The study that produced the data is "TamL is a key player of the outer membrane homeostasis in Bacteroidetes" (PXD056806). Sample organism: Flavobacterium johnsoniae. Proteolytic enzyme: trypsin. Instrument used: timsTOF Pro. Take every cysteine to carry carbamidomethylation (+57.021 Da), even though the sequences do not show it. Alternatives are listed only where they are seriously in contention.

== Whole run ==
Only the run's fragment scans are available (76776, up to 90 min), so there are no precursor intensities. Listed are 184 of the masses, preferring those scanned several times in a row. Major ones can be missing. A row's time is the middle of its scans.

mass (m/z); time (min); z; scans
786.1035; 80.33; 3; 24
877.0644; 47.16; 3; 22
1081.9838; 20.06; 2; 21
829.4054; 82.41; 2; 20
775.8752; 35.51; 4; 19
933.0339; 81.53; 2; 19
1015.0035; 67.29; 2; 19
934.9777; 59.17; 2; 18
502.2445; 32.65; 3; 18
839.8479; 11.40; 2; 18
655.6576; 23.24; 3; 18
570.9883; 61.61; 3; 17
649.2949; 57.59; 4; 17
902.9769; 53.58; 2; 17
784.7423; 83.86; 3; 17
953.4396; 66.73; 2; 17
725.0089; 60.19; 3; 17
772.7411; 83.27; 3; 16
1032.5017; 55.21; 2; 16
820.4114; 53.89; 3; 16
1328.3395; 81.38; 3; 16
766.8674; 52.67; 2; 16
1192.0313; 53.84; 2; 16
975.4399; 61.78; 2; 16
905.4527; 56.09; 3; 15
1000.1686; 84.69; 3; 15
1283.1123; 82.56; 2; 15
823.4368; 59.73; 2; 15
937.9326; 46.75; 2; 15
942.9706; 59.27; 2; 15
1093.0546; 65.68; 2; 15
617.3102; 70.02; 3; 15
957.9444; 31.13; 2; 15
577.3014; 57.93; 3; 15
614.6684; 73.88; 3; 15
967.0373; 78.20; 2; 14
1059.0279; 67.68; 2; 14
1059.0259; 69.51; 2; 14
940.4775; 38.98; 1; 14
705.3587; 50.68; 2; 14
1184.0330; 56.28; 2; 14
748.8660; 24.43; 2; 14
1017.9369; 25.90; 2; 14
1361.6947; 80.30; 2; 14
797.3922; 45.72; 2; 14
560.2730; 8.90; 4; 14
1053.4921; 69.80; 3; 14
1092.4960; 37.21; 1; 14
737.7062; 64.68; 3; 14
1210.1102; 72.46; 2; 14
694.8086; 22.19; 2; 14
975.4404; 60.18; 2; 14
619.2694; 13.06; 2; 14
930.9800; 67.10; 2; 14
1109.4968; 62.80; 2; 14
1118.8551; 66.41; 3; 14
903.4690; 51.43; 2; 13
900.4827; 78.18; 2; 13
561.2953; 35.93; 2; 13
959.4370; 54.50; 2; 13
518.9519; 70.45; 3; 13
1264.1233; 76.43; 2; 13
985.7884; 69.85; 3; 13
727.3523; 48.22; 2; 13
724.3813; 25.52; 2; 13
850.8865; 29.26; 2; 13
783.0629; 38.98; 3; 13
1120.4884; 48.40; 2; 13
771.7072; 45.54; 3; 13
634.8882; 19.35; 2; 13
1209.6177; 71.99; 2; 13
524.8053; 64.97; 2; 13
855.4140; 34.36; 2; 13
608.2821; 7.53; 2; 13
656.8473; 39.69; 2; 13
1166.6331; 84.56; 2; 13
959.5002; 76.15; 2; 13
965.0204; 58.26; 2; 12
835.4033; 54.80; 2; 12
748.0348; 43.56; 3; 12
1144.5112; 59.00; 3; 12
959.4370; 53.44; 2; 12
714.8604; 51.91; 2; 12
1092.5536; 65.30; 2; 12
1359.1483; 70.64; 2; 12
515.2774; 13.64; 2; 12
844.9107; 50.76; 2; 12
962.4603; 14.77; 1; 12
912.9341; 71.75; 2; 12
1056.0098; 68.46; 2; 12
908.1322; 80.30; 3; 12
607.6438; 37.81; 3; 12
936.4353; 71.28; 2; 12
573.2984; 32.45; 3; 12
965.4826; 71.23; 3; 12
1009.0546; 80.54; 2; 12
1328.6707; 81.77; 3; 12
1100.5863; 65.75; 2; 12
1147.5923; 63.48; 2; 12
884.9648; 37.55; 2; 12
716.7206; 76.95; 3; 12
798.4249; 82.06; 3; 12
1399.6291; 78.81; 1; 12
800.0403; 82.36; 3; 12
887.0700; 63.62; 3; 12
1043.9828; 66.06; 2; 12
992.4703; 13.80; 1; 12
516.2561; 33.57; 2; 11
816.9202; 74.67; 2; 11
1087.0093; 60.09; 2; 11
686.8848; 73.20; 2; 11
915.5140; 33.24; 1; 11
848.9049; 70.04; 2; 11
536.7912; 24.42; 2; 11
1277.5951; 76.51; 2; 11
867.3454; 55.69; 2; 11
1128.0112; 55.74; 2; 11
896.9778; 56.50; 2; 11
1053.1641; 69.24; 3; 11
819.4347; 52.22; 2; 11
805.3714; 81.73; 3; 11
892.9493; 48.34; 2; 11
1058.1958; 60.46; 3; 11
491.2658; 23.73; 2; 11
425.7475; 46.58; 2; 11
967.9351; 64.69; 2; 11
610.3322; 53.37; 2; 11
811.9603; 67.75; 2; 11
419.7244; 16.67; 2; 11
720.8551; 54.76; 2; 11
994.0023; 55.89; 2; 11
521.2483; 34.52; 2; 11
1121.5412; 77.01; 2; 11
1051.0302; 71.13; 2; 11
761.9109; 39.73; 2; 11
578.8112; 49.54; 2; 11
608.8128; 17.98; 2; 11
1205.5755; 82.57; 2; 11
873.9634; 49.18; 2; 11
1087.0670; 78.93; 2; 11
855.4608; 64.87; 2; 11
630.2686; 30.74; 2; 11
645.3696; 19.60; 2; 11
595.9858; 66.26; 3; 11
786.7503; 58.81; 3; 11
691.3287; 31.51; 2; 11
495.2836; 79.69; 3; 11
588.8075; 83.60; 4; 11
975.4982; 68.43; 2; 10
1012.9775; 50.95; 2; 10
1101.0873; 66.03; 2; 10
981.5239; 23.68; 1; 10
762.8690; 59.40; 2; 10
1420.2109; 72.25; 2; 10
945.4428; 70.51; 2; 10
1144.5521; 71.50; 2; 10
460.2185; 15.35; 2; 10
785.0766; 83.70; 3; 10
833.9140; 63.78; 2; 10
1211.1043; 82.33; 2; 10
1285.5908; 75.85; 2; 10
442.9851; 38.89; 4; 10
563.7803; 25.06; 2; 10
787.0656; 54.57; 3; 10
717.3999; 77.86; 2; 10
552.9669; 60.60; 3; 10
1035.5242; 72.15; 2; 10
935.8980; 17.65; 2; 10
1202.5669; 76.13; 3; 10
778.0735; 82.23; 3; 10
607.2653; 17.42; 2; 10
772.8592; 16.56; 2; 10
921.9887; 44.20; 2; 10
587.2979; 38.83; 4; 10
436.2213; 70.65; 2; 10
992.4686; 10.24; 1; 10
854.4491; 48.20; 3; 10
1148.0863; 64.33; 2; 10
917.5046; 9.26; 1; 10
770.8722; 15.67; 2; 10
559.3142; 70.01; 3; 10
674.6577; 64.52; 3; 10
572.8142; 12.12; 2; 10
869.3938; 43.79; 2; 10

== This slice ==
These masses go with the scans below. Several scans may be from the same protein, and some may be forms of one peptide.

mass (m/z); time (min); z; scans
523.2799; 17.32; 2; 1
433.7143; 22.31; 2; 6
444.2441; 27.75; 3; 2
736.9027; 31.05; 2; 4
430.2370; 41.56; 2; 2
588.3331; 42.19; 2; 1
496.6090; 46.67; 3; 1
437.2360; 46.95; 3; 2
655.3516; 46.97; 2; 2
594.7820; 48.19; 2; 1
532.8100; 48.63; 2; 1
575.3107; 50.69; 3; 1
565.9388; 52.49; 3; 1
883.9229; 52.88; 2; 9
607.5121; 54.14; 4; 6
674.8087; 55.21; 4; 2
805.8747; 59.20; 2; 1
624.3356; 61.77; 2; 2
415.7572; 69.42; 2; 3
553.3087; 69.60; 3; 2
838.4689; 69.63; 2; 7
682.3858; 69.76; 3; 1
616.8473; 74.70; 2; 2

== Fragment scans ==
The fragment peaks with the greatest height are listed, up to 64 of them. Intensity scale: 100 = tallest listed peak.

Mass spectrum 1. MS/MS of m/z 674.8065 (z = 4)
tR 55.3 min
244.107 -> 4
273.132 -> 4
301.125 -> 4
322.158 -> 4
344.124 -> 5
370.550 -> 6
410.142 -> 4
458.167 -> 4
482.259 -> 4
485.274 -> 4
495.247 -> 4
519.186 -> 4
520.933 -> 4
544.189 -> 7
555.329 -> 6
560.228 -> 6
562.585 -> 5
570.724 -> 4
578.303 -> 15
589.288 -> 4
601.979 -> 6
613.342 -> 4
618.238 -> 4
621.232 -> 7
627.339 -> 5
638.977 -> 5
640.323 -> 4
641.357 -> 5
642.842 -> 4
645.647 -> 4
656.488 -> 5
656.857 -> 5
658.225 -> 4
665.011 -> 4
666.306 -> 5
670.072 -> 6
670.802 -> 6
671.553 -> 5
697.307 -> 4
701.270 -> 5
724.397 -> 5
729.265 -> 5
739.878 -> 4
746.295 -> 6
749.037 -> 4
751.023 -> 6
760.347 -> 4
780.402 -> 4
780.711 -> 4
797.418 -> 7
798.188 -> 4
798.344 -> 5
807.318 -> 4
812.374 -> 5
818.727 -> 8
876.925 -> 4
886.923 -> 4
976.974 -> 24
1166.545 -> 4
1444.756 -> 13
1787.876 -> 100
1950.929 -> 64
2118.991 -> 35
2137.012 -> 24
Labelled peaks:
ion	m/z
y16+	1787.876
y17+	1950.929
y18-H2O+	2118.991
y18+	2137.012
y12+	1444.756
y6+	797.418
y19+++	751.023
y9++	555.329
b6+	746.295
y9+++	370.550
b6-NH3+	729.265
int. GGND	344.124
y11++	641.357
y12+++	482.259
y13++	780.402
b2+	244.107
ID: GWDSNWYGGNDYGDKLAEDHKIR
Confidence in the match: 0.90
From: Small ribosomal subunit protein uS3 (rpsC, A5FMZ4)

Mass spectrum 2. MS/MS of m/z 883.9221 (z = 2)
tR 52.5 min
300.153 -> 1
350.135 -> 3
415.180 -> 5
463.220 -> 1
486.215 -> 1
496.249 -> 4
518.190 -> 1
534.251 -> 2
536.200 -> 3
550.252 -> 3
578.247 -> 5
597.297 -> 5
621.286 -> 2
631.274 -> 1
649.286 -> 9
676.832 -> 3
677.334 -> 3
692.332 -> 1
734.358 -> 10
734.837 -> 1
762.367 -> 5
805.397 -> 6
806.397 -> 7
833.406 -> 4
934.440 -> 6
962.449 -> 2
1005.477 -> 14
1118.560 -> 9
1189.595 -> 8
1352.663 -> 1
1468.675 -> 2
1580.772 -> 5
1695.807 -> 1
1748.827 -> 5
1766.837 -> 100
Labelled peaks:
ion	m/z
precursor+	1766.837
y9+	1005.477
y6+	734.358
b6+	649.286
y10+	1118.560
y11+	1189.595
y8+	934.440
y7+	805.397
b5+	578.247
y5+	597.297
b4+	415.180
y14+	1580.772
b7+	762.367
y4+	496.249
b8+	833.406
y12++ isotope	677.334
a5+	550.252
y12++	676.832
int. DYA	350.135
b9+	962.449
a6+	621.286
y12+	1352.663
b3+	300.153
int. IDYA	463.220
y15+	1695.807
b6-H2O+	631.274
ID: ADIDYALAEAHTTYGR
Confidence in the match: 0.99
From: Small ribosomal subunit protein uS3 (rpsC, A5FMZ4)

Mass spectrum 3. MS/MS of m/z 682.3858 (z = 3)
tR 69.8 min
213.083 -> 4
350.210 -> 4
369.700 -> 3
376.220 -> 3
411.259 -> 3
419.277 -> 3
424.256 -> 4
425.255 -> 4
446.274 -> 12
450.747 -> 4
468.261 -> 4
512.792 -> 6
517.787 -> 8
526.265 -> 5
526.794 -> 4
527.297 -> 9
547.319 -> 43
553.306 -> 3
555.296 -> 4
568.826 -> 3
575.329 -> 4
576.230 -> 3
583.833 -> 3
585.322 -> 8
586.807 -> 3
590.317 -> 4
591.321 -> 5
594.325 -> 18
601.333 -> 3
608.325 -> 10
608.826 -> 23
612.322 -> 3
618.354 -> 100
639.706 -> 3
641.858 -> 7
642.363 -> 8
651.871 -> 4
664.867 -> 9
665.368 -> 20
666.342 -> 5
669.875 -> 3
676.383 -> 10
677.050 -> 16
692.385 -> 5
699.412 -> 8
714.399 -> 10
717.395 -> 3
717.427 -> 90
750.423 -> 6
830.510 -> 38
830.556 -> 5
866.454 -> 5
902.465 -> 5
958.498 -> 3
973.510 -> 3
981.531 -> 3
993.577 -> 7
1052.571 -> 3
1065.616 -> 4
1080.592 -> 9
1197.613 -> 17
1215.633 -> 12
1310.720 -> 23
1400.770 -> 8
Labelled peaks:
ion	m/z
y6+	618.354
y7+	717.427
y5+	547.319
y8+	830.510
b11-H2O+	1310.720
b10-H2O+	1197.613
b10+	1215.633
y4+	446.274
b12++	714.399
b10++	608.325
precursor-H2O+++	676.383
b11++	664.867
b9-H2O++	517.787
y7-H2O+	699.412
y9+	993.577
y7-H2O++	350.210
y11++	590.317
b9++	526.794
b8+	981.531
int. YLV	376.220
y6-NH3+	601.333
b9+	1052.571
ID: EIKRPELDAYLVATSIAR
Confidence in the match: 0.90
From: Small ribosomal subunit protein uS3 (rpsC, A5FMZ4)

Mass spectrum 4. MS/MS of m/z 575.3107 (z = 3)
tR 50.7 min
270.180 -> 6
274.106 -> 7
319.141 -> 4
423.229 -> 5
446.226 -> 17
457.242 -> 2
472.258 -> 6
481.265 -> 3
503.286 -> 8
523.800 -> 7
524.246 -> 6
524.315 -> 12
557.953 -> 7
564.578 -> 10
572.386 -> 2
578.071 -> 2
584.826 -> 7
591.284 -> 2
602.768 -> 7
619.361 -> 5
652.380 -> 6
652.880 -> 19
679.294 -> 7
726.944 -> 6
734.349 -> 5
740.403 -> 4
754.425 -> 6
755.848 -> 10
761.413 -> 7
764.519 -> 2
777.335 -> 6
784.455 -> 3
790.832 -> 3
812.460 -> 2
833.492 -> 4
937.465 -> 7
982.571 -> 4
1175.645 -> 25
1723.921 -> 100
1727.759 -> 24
Labelled peaks:
ion	m/z
precursor+	1723.921
y10+	1175.645
b8++	446.226
y13+++	503.286
b3+	274.106
y9++	523.800
y13++	754.425
y11++	652.380
y3+	423.229
y7+	833.492
ID: SEGFKEGRIPLSTFR
Confidence in the match: 0.99
From: Small ribosomal subunit protein uS3 (rpsC, A5FMZ4)

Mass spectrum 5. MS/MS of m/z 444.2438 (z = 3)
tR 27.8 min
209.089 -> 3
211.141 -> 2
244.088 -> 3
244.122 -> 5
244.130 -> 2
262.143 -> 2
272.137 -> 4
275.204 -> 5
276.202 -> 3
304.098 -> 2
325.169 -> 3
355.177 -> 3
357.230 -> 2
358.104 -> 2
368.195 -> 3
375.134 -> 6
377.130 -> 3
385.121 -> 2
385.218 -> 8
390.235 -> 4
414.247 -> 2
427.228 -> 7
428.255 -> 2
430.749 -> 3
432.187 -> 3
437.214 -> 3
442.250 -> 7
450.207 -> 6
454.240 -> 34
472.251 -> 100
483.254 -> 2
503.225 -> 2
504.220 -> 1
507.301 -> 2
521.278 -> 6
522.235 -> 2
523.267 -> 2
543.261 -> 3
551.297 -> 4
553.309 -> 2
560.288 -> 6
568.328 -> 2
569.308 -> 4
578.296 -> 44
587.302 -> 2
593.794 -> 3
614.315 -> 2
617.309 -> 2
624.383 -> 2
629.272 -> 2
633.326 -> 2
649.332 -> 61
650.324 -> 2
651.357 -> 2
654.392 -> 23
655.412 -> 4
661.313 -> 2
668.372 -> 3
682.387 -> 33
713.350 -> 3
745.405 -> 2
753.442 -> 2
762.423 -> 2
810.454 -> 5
Labelled peaks:
ion	m/z
b4+	472.251
y6+	649.332
y5+	578.296
b4-H2O+	454.240
b6+	682.387
a6+	654.392
b3+	385.218
int. AGMD	375.134
y4+	521.278
y5-H2O+	560.288
y2+	275.204
b8+	810.454
b5+	569.308
y3+	390.235
b2+	272.137
b5-H2O+	551.297
y6++	325.169
b3-NH3+	368.195
int. DK	244.130
y7-NH3+	745.405
int. GMD	304.098
y7+	762.423
a3+	357.230
ID: RDLSPLAGMDKK
Confidence in the match: 0.99
From: Small ribosomal subunit protein uS3 (rpsC, A5FMZ4)

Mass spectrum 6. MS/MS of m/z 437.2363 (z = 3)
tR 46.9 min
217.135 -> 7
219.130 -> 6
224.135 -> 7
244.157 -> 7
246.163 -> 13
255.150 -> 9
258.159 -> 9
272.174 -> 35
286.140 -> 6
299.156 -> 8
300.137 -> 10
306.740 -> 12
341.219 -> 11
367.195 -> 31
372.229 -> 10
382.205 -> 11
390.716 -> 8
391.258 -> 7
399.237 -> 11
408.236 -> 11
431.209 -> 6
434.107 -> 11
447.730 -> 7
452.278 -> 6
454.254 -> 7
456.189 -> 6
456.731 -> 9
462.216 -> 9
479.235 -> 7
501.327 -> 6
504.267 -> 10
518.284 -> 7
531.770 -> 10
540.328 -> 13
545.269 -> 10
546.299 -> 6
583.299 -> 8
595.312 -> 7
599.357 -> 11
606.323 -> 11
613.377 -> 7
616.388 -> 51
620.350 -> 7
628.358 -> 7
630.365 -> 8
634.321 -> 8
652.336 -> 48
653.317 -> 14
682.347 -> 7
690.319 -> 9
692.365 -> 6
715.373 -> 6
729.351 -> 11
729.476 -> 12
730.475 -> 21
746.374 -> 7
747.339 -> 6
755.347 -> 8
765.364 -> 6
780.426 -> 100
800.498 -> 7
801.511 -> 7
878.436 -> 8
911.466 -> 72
Labelled peaks:
ion	m/z
y7+	780.426
y8+	911.466
y6+	652.336
y3+	367.195
b3+	399.237
y7-NH3++	382.205
b9-NH3++	545.269
y9-NH3++	504.267
a2+	258.159
y7++	390.716
y6-H2O+	634.321
y5+	595.312
y8-NH3++	447.730
int. GEV	286.140
int. WIM	431.209
ID: VWIMKGEVYGK
Confidence in the match: 0.99
From: Small ribosomal subunit protein uS3 (rpsC, A5FMZ4)

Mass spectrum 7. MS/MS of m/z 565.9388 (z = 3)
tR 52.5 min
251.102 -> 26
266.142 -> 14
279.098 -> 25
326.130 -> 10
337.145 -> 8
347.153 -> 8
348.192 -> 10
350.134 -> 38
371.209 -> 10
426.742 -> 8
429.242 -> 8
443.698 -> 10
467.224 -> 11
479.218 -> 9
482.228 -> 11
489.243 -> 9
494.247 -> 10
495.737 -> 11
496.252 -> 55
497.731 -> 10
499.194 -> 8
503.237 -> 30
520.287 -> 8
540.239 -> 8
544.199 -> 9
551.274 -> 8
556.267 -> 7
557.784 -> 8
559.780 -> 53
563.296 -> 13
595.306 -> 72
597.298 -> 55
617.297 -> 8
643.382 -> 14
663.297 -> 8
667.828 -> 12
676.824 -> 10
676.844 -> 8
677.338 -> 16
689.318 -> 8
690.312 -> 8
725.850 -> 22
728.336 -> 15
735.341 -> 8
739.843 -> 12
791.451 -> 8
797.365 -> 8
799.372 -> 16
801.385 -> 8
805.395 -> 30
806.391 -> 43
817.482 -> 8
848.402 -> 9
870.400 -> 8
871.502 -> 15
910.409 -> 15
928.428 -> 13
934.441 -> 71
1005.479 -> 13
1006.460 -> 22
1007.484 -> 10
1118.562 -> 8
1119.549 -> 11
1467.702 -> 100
Compared with scan 2, this peptide measures about 71.04 Da lighter. Shared peaks include that scan's y4+, y5+, y7+, y8+, y9+, y10+ and y12++.
Labelled peaks:
ion	m/z
y13+	1467.702
y11++	595.306
y8+	934.441
y4+	496.252
y5+	597.298
y10++	559.780
int. DYA	350.134
y9++	503.237
y7+	805.395
int. DY-CO	251.102
int. DY	279.098
y9+	1005.479
y12-H2O++	667.828
int. YAL	348.192
y12++	676.824
b3-H2O+	326.130
y4-NH3+	479.218
precursor++	848.402
y10+	1118.562
y10-NH3++	551.274
ID: DIDYALAEAHTTYGR
Confidence in the match: 0.99
From: Small ribosomal subunit protein uS3 (rpsC, A5FMZ4)

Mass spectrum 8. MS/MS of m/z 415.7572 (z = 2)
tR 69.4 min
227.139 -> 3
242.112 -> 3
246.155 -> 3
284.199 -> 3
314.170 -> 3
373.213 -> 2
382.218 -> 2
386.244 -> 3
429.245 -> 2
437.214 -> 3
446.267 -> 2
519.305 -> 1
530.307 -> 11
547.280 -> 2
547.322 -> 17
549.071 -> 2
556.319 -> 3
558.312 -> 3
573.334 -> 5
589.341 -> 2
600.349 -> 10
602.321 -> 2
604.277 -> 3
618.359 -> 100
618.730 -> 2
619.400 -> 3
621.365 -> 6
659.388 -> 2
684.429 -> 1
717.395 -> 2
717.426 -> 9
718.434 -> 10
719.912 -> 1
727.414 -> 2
Compared with scan 3, this peptide measures about 1214.64 Da lighter. The peaks in common include that scan's y4+, y5+, y6+ and y7+.
Labelled peaks:
ion	m/z
y6+	618.359
y5+	547.322
y6-H2O+	600.349
y7+	717.426
y2+	246.155
b3+	284.199
y4+	446.267
y4-NH3+	429.245
ID: LVATSIAR
Confidence in the match: 0.99
From: Small ribosomal subunit protein uS3 (rpsC, A5FMZ4)

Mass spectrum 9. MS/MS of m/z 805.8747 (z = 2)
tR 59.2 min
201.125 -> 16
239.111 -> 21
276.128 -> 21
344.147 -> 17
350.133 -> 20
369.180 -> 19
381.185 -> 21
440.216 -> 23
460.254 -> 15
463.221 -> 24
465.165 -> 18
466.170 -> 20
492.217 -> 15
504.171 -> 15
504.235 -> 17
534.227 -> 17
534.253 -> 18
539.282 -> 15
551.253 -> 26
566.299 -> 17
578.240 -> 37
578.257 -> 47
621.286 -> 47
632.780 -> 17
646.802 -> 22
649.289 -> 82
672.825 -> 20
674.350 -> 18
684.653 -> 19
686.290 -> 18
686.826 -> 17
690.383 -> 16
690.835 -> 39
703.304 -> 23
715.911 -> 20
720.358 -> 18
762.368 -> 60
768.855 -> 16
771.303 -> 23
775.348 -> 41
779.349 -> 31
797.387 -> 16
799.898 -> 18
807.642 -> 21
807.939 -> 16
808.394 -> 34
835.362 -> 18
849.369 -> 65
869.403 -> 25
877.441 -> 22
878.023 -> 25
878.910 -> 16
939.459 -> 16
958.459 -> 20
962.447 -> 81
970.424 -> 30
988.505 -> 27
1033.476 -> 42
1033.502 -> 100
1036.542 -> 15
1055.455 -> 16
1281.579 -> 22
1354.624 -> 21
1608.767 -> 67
Against scan 2, this peptide measures about 156.09 Da lighter. Shared peaks include that scan's b5+, b6+, b7+ and b9+. Shifted by that mass: that scan's y6+ to 578.257 (y5+ here), y9+ to 849.369 (y8+ here), y11+ to 1033.502 (y10+ here).
Labelled peaks:
ion	m/z
y10+	1033.502
b6+	649.289
b9+	962.447
y8+	849.369
b7+	762.368
a6+	621.286
y5+	578.257
b10+	1033.476
b5+	578.240
int. IDYA	463.221
b13-H2O+	1354.624
int. DYA	350.133
b13++	686.826
int. DID	344.147
ID: ADIDYALAEAHTTYG
Confidence in the match: 0.60
Alternative assignments: something else - 0.40
From: Small ribosomal subunit protein uS3 (rpsC, A5FMZ4), if the peptide is right

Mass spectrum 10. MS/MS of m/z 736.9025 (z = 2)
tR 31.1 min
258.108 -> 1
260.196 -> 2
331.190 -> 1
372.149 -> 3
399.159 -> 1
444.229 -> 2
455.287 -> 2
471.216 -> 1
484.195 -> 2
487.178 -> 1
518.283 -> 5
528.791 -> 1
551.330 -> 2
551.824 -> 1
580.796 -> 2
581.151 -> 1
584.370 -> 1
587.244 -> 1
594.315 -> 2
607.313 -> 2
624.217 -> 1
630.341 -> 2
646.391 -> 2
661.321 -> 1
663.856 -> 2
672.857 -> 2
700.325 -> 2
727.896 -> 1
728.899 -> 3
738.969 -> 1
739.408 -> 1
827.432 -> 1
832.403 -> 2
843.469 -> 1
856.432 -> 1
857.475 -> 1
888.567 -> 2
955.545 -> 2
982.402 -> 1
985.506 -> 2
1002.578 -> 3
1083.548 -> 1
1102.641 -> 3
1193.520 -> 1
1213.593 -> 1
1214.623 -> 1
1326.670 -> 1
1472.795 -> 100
Labelled peaks:
ion	m/z
precursor+	1472.795
y4+	518.283
y8+	1002.578
b4+	372.149
y9++	551.330
b11++	607.313
b12++	663.856
y2+	260.196
precursor-H2O++	727.896
b5+	471.216
b11+	1213.593
b12+	1326.670
b8+	827.432
ID: GGQEVDKLKEELK
Confidence in the match: 0.90
From: Small ribosomal subunit protein uS3 (rpsC, A5FMZ4)

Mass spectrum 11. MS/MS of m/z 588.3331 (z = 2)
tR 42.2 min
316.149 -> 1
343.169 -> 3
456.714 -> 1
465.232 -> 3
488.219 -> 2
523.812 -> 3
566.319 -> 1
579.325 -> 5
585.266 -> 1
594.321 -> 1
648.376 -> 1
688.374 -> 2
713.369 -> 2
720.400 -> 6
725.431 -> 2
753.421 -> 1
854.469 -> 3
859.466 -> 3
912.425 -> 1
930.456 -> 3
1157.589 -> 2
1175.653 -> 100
Labelled peaks:
ion	m/z
precursor+	1175.653
y6+	720.400
precursor-H2O++	579.325
b8+	854.469
b3+	343.169
a7+	725.431
b6-H2O+	648.376
b7+	753.421
ID: EGRIPLSTFR
Confidence in the match: 0.90
From: Small ribosomal subunit protein uS3 (rpsC, A5FMZ4)

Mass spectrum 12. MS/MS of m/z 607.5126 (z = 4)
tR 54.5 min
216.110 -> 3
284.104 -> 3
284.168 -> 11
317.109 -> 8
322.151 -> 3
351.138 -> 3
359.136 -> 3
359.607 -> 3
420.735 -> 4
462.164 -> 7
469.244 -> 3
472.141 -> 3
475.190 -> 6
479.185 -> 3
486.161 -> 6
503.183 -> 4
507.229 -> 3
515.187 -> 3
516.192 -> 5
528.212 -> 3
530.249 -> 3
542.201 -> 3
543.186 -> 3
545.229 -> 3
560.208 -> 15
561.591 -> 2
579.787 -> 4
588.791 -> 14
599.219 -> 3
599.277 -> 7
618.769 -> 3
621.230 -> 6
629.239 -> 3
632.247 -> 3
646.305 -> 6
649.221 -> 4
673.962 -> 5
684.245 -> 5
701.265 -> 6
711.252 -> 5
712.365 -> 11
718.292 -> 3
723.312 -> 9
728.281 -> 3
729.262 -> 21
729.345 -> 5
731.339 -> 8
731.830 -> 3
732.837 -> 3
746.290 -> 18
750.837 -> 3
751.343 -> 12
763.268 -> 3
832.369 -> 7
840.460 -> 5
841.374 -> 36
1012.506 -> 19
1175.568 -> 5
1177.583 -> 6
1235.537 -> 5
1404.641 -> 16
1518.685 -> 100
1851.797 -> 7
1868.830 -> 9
Compared with scan 1, this peptide measures about 269.18 Da lighter. Recurring here: scan 1's b6+. Moved by the same mass, divided by the ion's charge: scan 1's y9++ to 420.735 (y7++ here), y12+ to 1175.568 (y10+ here), y16+ to 1518.685 (y14+ here).
Labelled peaks:
ion	m/z
y14+	1518.685
y15++	841.374
b6-NH3+	729.262
y9+	1012.506
b6+	746.290
y12+	1404.641
b5+	560.208
y14-NH3++	751.343
y2+	284.168
y6+	712.365
int. DSN	317.109
y13++	731.339
y5+	599.277
y15-H2O++	832.369
y10+	1175.568
y7+	840.460
y7++	420.735
b5-NH3+	543.186
y8-H2O++	469.244
a2+	216.110
b3+	359.136
y14-H2O++	750.837
b5-H2O+	542.201
a6+	718.292
b6-H2O+	728.281
ID: GWDSNWYGGNDYGDKLAEDHK
Confidence in the match: 0.99
From: Small ribosomal subunit protein uS3 (rpsC, A5FMZ4)

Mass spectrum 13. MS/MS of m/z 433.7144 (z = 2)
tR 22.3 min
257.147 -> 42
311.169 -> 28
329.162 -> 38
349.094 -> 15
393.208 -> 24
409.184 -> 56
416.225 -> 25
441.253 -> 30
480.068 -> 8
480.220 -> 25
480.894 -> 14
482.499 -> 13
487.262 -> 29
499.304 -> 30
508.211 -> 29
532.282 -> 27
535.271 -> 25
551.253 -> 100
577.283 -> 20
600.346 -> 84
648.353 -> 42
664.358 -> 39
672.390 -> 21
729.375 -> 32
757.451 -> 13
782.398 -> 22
Labelled peaks:
ion	m/z
y5+	551.253
y6-CH4SO+	600.346
y3+	409.184
y5-CH4SO+	487.262
y4-CH4SO+	416.225
y4+	480.220
ID: MAIAASM(ox)R
Confidence in the match: 0.80
Alternative assignments: M(ox)AIAASMR - 0.10
The fragments leave the site open.
From: Small ribosomal subunit protein uS3 (rpsC, A5FMZ4)

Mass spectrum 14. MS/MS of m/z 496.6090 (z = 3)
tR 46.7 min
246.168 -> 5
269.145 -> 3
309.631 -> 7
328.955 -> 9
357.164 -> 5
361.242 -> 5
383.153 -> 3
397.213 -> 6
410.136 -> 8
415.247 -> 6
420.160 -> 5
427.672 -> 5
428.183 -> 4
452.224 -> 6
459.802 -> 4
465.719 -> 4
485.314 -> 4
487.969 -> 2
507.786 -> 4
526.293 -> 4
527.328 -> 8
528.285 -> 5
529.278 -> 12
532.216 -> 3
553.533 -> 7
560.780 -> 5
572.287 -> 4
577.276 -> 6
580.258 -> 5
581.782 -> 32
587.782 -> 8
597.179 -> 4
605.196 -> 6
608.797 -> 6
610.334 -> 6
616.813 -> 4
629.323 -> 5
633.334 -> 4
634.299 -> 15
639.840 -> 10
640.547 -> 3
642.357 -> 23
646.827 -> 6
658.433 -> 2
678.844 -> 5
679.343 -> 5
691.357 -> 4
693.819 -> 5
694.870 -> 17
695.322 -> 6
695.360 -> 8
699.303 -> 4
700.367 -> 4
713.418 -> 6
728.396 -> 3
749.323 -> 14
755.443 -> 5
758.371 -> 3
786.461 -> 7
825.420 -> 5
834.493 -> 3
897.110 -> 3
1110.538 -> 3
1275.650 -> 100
Labelled peaks:
ion	m/z
y12+	1275.650
y11++	581.782
y13++	694.870
y6+	634.299
y7+	749.323
y5+	577.276
b7-H2O++	361.242
y12-H2O++	629.323
ID: VLISGRLN(deam)GAEMAR
Confidence in the match: 0.65
Alternative assignments: something else - 0.35
From: Small ribosomal subunit protein uS3 (rpsC, A5FMZ4), if the peptide is right

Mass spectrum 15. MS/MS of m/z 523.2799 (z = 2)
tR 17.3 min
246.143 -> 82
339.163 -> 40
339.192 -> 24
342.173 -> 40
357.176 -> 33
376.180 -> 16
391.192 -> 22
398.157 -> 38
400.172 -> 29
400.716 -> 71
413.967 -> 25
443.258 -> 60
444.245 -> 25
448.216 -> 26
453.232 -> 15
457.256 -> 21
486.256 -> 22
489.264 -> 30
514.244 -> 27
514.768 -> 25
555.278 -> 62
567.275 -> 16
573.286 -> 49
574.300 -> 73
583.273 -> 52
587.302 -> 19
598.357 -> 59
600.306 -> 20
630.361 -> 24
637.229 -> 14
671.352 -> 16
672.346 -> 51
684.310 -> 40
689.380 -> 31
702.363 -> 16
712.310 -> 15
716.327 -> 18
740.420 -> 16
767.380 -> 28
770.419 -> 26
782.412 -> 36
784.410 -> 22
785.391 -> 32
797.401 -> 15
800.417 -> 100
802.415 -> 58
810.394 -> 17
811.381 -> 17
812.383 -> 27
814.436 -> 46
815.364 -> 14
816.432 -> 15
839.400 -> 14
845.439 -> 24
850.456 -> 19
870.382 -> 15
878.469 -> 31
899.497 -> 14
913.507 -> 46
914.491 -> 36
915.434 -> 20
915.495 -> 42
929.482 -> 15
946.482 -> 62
Labelled peaks:
ion	m/z
b7+	800.417
y2+	246.143
b7++	400.716
y8+	946.482
b5-H2O+	555.278
b6+	672.346
b5+	573.286
b8+	913.507
b7-H2O+	782.412
y3-NH3+	357.176
b4+	444.245
precursor-NH3++	514.768
y7+	845.439
b8++	457.256
ID: VTDKEVQIN
Confidence in the match: 0.99
From: Small ribosomal subunit protein uS3 (rpsC, A5FMZ4)

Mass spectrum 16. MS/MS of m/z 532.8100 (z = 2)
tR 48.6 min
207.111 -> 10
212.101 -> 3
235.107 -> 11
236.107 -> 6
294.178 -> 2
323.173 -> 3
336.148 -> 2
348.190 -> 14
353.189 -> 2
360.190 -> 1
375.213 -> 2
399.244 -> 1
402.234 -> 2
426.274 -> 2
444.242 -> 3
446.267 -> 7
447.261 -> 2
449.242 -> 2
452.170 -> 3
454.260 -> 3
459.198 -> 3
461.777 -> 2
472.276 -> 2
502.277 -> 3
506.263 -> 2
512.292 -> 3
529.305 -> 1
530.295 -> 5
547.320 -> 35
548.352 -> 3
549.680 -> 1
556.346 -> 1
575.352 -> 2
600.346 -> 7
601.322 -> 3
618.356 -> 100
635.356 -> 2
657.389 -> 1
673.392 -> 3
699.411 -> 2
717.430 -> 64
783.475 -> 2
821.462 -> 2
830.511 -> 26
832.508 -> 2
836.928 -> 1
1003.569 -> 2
Compared with scan 8, this peptide measures about 234.11 Da heavier. The peaks in common include that scan's y4+, y5+, y6+ and y7+.
Labelled peaks:
ion	m/z
y6+	618.356
y7+	717.430
y5+	547.320
y8+	830.511
b3+	348.190
b2+	235.107
a2+	207.111
y4+	446.267
y6-H2O+	600.346
y5-NH3+	530.295
b4+	447.261
y7-H2O+	699.411
y5-H2O+	529.305
ID: AYLVATSIAR
Confidence in the match: 0.99
From: Small ribosomal subunit protein uS3 (rpsC, A5FMZ4)

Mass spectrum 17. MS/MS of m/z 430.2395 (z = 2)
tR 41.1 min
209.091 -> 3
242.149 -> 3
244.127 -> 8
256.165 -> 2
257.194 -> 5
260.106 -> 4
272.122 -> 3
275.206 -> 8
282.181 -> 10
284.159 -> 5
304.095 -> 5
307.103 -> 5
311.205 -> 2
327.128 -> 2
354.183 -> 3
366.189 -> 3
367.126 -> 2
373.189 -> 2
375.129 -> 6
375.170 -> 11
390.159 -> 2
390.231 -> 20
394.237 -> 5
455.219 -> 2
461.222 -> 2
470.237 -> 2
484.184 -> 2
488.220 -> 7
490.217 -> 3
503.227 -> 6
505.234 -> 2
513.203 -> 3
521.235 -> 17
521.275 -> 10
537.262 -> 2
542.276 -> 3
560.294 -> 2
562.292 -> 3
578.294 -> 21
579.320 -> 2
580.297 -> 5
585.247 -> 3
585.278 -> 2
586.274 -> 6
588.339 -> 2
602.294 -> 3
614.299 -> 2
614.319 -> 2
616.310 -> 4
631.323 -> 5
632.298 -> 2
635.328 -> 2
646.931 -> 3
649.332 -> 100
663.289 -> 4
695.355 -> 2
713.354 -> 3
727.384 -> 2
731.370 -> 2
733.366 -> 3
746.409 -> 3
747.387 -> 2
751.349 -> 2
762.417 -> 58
Against scan 5, this peptide measures about 471.25 Da lighter. Shared peaks include that scan's y2+, y3+, y4+, y5+, y6+ and y7+.
Labelled peaks:
ion	m/z
y6+	649.332
y7+	762.417
y5+	578.294
y3+	390.231
int. MDK	375.170
b3+	282.181
y4+	521.275
y2+	275.206
int. DK	244.127
int. AGMD	375.129
y6-H2O+	631.323
y2-H2O+	257.194
int. GMD	304.095
int. AGM	260.106
b7+	713.354
int. LAG	242.149
y5-H2O+	560.294
y6-NH3+	632.298
b6+	585.278
int. LAGM	373.189
b7-H2O+	695.355
b5+	470.237
ID: PLAGMDKK
Confidence in the match: 0.99
From: Small ribosomal subunit protein uS3 (rpsC, A5FMZ4)

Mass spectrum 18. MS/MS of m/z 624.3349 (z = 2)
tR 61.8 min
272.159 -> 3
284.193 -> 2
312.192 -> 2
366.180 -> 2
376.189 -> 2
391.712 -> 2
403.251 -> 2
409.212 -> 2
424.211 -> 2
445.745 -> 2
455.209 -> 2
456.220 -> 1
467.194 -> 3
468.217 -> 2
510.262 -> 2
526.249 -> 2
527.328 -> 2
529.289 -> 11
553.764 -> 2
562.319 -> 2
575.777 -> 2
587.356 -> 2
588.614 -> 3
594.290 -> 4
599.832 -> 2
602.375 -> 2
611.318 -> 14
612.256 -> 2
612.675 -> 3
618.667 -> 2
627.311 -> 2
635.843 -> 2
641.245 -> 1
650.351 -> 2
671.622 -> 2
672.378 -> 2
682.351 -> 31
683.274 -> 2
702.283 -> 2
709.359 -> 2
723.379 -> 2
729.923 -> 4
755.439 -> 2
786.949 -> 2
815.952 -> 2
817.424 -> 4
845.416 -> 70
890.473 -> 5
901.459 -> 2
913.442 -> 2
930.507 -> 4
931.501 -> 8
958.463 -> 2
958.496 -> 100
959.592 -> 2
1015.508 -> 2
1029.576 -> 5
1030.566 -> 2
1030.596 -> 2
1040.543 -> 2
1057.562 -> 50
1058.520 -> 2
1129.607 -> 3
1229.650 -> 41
Labelled peaks:
ion	m/z
b8+	958.496
b7+	845.416
b9+	1057.562
b6+	682.351
b5+	611.318
b9++	529.289
a9+	1029.576
a8+	930.507
a7+	817.424
b5-NH3+	594.290
y3-H2O+	272.159
b3-NH3+	366.180
int. PELDA	526.249
b9-NH3+	1040.543
y4+	403.251
ID: RPELDAYLVAT
Confidence in the match: 0.99
From: Small ribosomal subunit protein uS3 (rpsC, A5FMZ4)

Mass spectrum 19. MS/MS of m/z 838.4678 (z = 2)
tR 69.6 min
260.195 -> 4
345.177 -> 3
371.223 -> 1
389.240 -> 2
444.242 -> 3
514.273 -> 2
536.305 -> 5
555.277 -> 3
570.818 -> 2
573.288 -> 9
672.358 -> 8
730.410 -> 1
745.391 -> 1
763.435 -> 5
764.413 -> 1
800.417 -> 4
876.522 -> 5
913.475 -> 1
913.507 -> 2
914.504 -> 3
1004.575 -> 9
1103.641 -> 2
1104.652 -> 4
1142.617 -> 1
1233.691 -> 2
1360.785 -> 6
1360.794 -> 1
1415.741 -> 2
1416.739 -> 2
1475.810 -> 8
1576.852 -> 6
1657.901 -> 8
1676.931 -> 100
Relative to scan 15, the neutral mass is about 630.38 Da heavier. The peaks in common include that scan's b4+, b5+, b6+, b7+ and b8+. Moved by the same mass: scan 15's y2+ to 876.522 (y7+ here), y7+ to 1475.810 (y12+ here), y8+ to 1576.852 (y13+ here).
Labelled peaks:
ion	m/z
b5+	573.288
y8+	1004.575
y12+	1475.810
b6+	672.358
y11+	1360.785
y13+	1576.852
y6+	763.435
y7+	876.522
y4+	536.305
y2+	260.195
b7+	800.417
int. TDK	345.177
b4+	444.242
b5-H2O+	555.277
y3+	389.240
y9+	1103.641
b10++	570.818
b12+	1416.739
b8+	913.507
b9++	514.273
y3-H2O+	371.223
ID: VTDKEVQINIFEIK
Confidence in the match: 0.99
From: Small ribosomal subunit protein uS3 (rpsC, A5FMZ4)

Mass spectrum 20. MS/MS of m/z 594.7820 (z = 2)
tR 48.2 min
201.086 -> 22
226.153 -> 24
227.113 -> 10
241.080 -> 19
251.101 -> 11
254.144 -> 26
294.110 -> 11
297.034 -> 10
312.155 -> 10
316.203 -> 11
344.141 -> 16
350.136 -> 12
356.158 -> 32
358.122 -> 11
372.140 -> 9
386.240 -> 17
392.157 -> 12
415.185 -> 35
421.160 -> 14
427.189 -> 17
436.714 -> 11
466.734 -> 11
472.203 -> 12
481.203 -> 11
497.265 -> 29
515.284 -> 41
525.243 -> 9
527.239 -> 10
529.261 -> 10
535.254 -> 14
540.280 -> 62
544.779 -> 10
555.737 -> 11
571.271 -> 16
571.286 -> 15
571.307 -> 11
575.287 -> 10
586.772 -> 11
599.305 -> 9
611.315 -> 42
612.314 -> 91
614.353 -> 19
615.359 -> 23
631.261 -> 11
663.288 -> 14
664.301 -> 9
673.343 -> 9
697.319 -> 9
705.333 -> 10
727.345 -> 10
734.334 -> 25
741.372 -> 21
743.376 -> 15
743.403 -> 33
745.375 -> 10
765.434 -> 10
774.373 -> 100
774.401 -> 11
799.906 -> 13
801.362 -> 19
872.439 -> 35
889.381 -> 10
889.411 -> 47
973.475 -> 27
Against scan 2, this peptide measures about 578.28 Da lighter. Shared peaks include scan 2's b4+. Shifted by that mass: scan 2's y7+ to 227.113 (y2+ here), y8+ to 356.158 (y3+ here), y9+ to 427.189 (y4+ here), y10+ to 540.280 (y5+ here), y11+ to 611.315 (y6+ here).
Labelled peaks:
ion	m/z
y7+	774.373
y5+	540.280
y8+	889.411
y6+	611.315
b4+	415.185
y3+	356.158
y4+	427.189
int. DYA	350.136
b6-H2O+	631.261
y2+	227.113
ID: ADIDYALAEAH
Confidence in the match: 0.99
From: Small ribosomal subunit protein uS3 (rpsC, A5FMZ4)

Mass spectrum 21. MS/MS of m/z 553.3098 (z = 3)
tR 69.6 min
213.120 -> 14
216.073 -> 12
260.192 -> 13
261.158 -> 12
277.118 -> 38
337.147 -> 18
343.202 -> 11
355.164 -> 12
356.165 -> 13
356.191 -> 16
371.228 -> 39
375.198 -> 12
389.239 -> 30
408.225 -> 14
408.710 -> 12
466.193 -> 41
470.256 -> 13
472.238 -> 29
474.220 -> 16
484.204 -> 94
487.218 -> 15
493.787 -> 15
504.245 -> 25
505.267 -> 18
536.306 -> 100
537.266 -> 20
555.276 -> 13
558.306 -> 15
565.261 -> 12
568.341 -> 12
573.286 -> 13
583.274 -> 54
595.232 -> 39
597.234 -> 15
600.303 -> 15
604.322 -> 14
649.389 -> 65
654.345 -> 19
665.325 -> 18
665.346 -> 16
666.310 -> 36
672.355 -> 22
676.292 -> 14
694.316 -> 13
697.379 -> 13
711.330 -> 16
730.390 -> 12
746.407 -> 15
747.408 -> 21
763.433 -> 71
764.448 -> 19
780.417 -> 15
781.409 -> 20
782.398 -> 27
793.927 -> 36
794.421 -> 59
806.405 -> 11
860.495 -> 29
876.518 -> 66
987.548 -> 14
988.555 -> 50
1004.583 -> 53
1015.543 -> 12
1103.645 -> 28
Labelled peaks:
ion	m/z
y4+	536.306
y6+	763.433
y7+	876.518
y5+	649.389
y8+	1004.583
y3-H2O+	371.228
y3+	389.239
int. DKEV	472.238
y9+	1103.645
b7+	782.398
int. NIFE	504.245
b13-H2O++	747.408
b5-H2O+	537.266
b6+	654.345
b9++	505.267
int. QIN	356.191
y6-NH3+	746.407
y8-H2O++	493.787
b4-H2O+	408.225
y8-NH3+	987.548
b5+	555.276
ID: VT(-h2o)DKEVQINIFEIK
Confidence in the match: 0.40
Alternative assignments: VTD(-h2o)KEVQINIFEIK - 0.25; VTDKE(-h2o)VQINIFEIK - 0.15; something else - 0.20
The fragments leave the site open.
From: Small ribosomal subunit protein uS3 (rpsC, A5FMZ4)

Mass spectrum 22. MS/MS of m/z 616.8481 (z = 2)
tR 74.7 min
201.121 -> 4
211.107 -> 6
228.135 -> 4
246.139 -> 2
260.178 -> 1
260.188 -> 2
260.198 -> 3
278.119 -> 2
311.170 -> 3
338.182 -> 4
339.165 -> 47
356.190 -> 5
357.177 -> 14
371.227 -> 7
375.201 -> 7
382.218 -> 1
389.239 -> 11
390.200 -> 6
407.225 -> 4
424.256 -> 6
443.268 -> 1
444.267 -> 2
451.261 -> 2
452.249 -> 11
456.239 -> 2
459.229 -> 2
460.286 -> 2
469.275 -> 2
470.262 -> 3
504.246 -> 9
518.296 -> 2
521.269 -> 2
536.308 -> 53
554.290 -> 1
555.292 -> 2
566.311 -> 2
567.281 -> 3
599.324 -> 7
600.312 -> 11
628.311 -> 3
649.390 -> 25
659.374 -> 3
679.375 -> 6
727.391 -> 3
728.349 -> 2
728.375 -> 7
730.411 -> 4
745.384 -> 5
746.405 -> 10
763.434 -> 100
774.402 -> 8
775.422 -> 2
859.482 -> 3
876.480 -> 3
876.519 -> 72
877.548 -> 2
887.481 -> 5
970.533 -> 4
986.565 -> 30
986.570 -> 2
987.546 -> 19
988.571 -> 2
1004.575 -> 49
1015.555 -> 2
Against scan 19, the neutral mass is about 443.24 Da lighter. Recurring here: that scan's y2+, y3+, y4+, y6+, y7+ and y8+. Moved by the same mass: that scan's b7+ to 357.177 (b3+ here), b8+ to 470.262 (b4+ here).
Labelled peaks:
ion	m/z
y6+	763.434
y7+	876.519
y4+	536.308
y8+	1004.575
b3-H2O+	339.165
y8-H2O+	986.565
y5+	649.390
y8-NH3+	987.546
b3+	357.177
y3+	389.239
b4-H2O+	452.249
y6-NH3+	746.405
int. NIFE	504.246
int. NIF	375.201
y3-H2O+	371.227
b6-H2O+	679.375
b2-H2O+	211.107
int. IFE	390.200
int. QIN	356.190
a2+	201.121
int. VQ	228.135
b5-NH3+	567.281
y2+	260.198
b4+	470.262
y4-H2O+	518.296
int. QINI	469.275
y6++	382.218
ID: EVQINIFEIK
Confidence in the match: 0.99
From: Small ribosomal subunit protein uS3 (rpsC, A5FMZ4)

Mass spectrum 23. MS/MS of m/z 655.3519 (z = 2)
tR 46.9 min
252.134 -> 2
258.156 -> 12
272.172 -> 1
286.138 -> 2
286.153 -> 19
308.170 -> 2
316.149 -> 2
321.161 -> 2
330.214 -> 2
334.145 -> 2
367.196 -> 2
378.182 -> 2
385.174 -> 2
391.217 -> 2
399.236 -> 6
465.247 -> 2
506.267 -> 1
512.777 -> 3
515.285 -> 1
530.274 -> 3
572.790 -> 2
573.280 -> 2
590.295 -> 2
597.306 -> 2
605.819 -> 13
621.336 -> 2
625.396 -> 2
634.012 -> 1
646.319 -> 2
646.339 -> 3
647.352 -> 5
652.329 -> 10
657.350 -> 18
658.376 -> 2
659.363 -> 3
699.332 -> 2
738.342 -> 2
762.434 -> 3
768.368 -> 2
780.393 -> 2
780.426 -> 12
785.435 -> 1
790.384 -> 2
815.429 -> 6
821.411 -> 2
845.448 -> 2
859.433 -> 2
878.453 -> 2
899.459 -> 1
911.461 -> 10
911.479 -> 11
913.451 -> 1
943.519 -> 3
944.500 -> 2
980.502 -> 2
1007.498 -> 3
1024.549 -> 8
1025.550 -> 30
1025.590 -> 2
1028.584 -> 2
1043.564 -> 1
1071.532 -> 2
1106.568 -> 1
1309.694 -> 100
The same neutral mass as scan 6, in a different charge state and at about the same time. Shared peaks include scan 6's b3+, y3+, y6+, y7+ and y8+.
Labelled peaks:
ion	m/z
precursor+	1309.694
b2+	286.153
y10++	605.819
a2+	258.156
y7+	780.426
y6+	652.329
y8+	911.461
y9+	1024.549
b3+	399.236
y9++	512.777
b4+	530.274
b8+	943.519
precursor-H2O++	646.339
y10-NH3++	597.306
y3+	367.196
int. GEV	286.138
b5+	658.376
b9+	1106.568
ID: VWIMKGEVYGK
Confidence in the match: 0.99
From: Small ribosomal subunit protein uS3 (rpsC, A5FMZ4)

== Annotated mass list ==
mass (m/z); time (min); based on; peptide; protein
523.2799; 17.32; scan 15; VTDKEVQIN; rpsC
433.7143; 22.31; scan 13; MAIAASM(ox)R (site uncertain); rpsC
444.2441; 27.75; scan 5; RDLSPLAGMDKK; rpsC
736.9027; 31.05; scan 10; GGQEVDKLKEELK; rpsC
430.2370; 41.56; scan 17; PLAGMDKK; rpsC
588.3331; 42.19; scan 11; EGRIPLSTFR; rpsC
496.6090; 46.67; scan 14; VLISGRLN(deam)GAEMAR (uncertain); rpsC, if the peptide is right
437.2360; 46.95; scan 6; VWIMKGEVYGK; rpsC
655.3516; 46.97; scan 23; VWIMKGEVYGK; rpsC
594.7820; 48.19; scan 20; ADIDYALAEAH; rpsC
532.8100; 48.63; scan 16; AYLVATSIAR; rpsC
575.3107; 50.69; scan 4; SEGFKEGRIPLSTFR; rpsC
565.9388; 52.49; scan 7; DIDYALAEAHTTYGR; rpsC
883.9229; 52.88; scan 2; ADIDYALAEAHTTYGR; rpsC
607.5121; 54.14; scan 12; GWDSNWYGGNDYGDKLAEDHK; rpsC
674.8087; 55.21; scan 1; GWDSNWYGGNDYGDKLAEDHKIR; rpsC
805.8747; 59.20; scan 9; ADIDYALAEAHTTYG (uncertain); rpsC, if the peptide is right
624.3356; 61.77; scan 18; RPELDAYLVAT; rpsC
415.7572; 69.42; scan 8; LVATSIAR; rpsC
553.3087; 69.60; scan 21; VT(-h2o)DKEVQINIFEIK (site uncertain); rpsC
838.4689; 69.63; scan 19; VTDKEVQINIFEIK; rpsC
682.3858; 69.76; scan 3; EIKRPELDAYLVATSIAR; rpsC
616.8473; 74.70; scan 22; EVQINIFEIK; rpsC

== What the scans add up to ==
- Scans 1, 2, 3, 4, 5, 6, 7, 8, 10, 11, 12, 13, 15, 16, 17, 18, 19, 20, 21, 22 and 23: 19 peptides of Small ribosomal subunit protein uS3 (rpsC, A5FMZ4). These scans cover residues 17-39, 79-91, 93-121, 135-142, 164-194 and 199-221 of its 252 residues. Scans 9 and 14 may belong here too.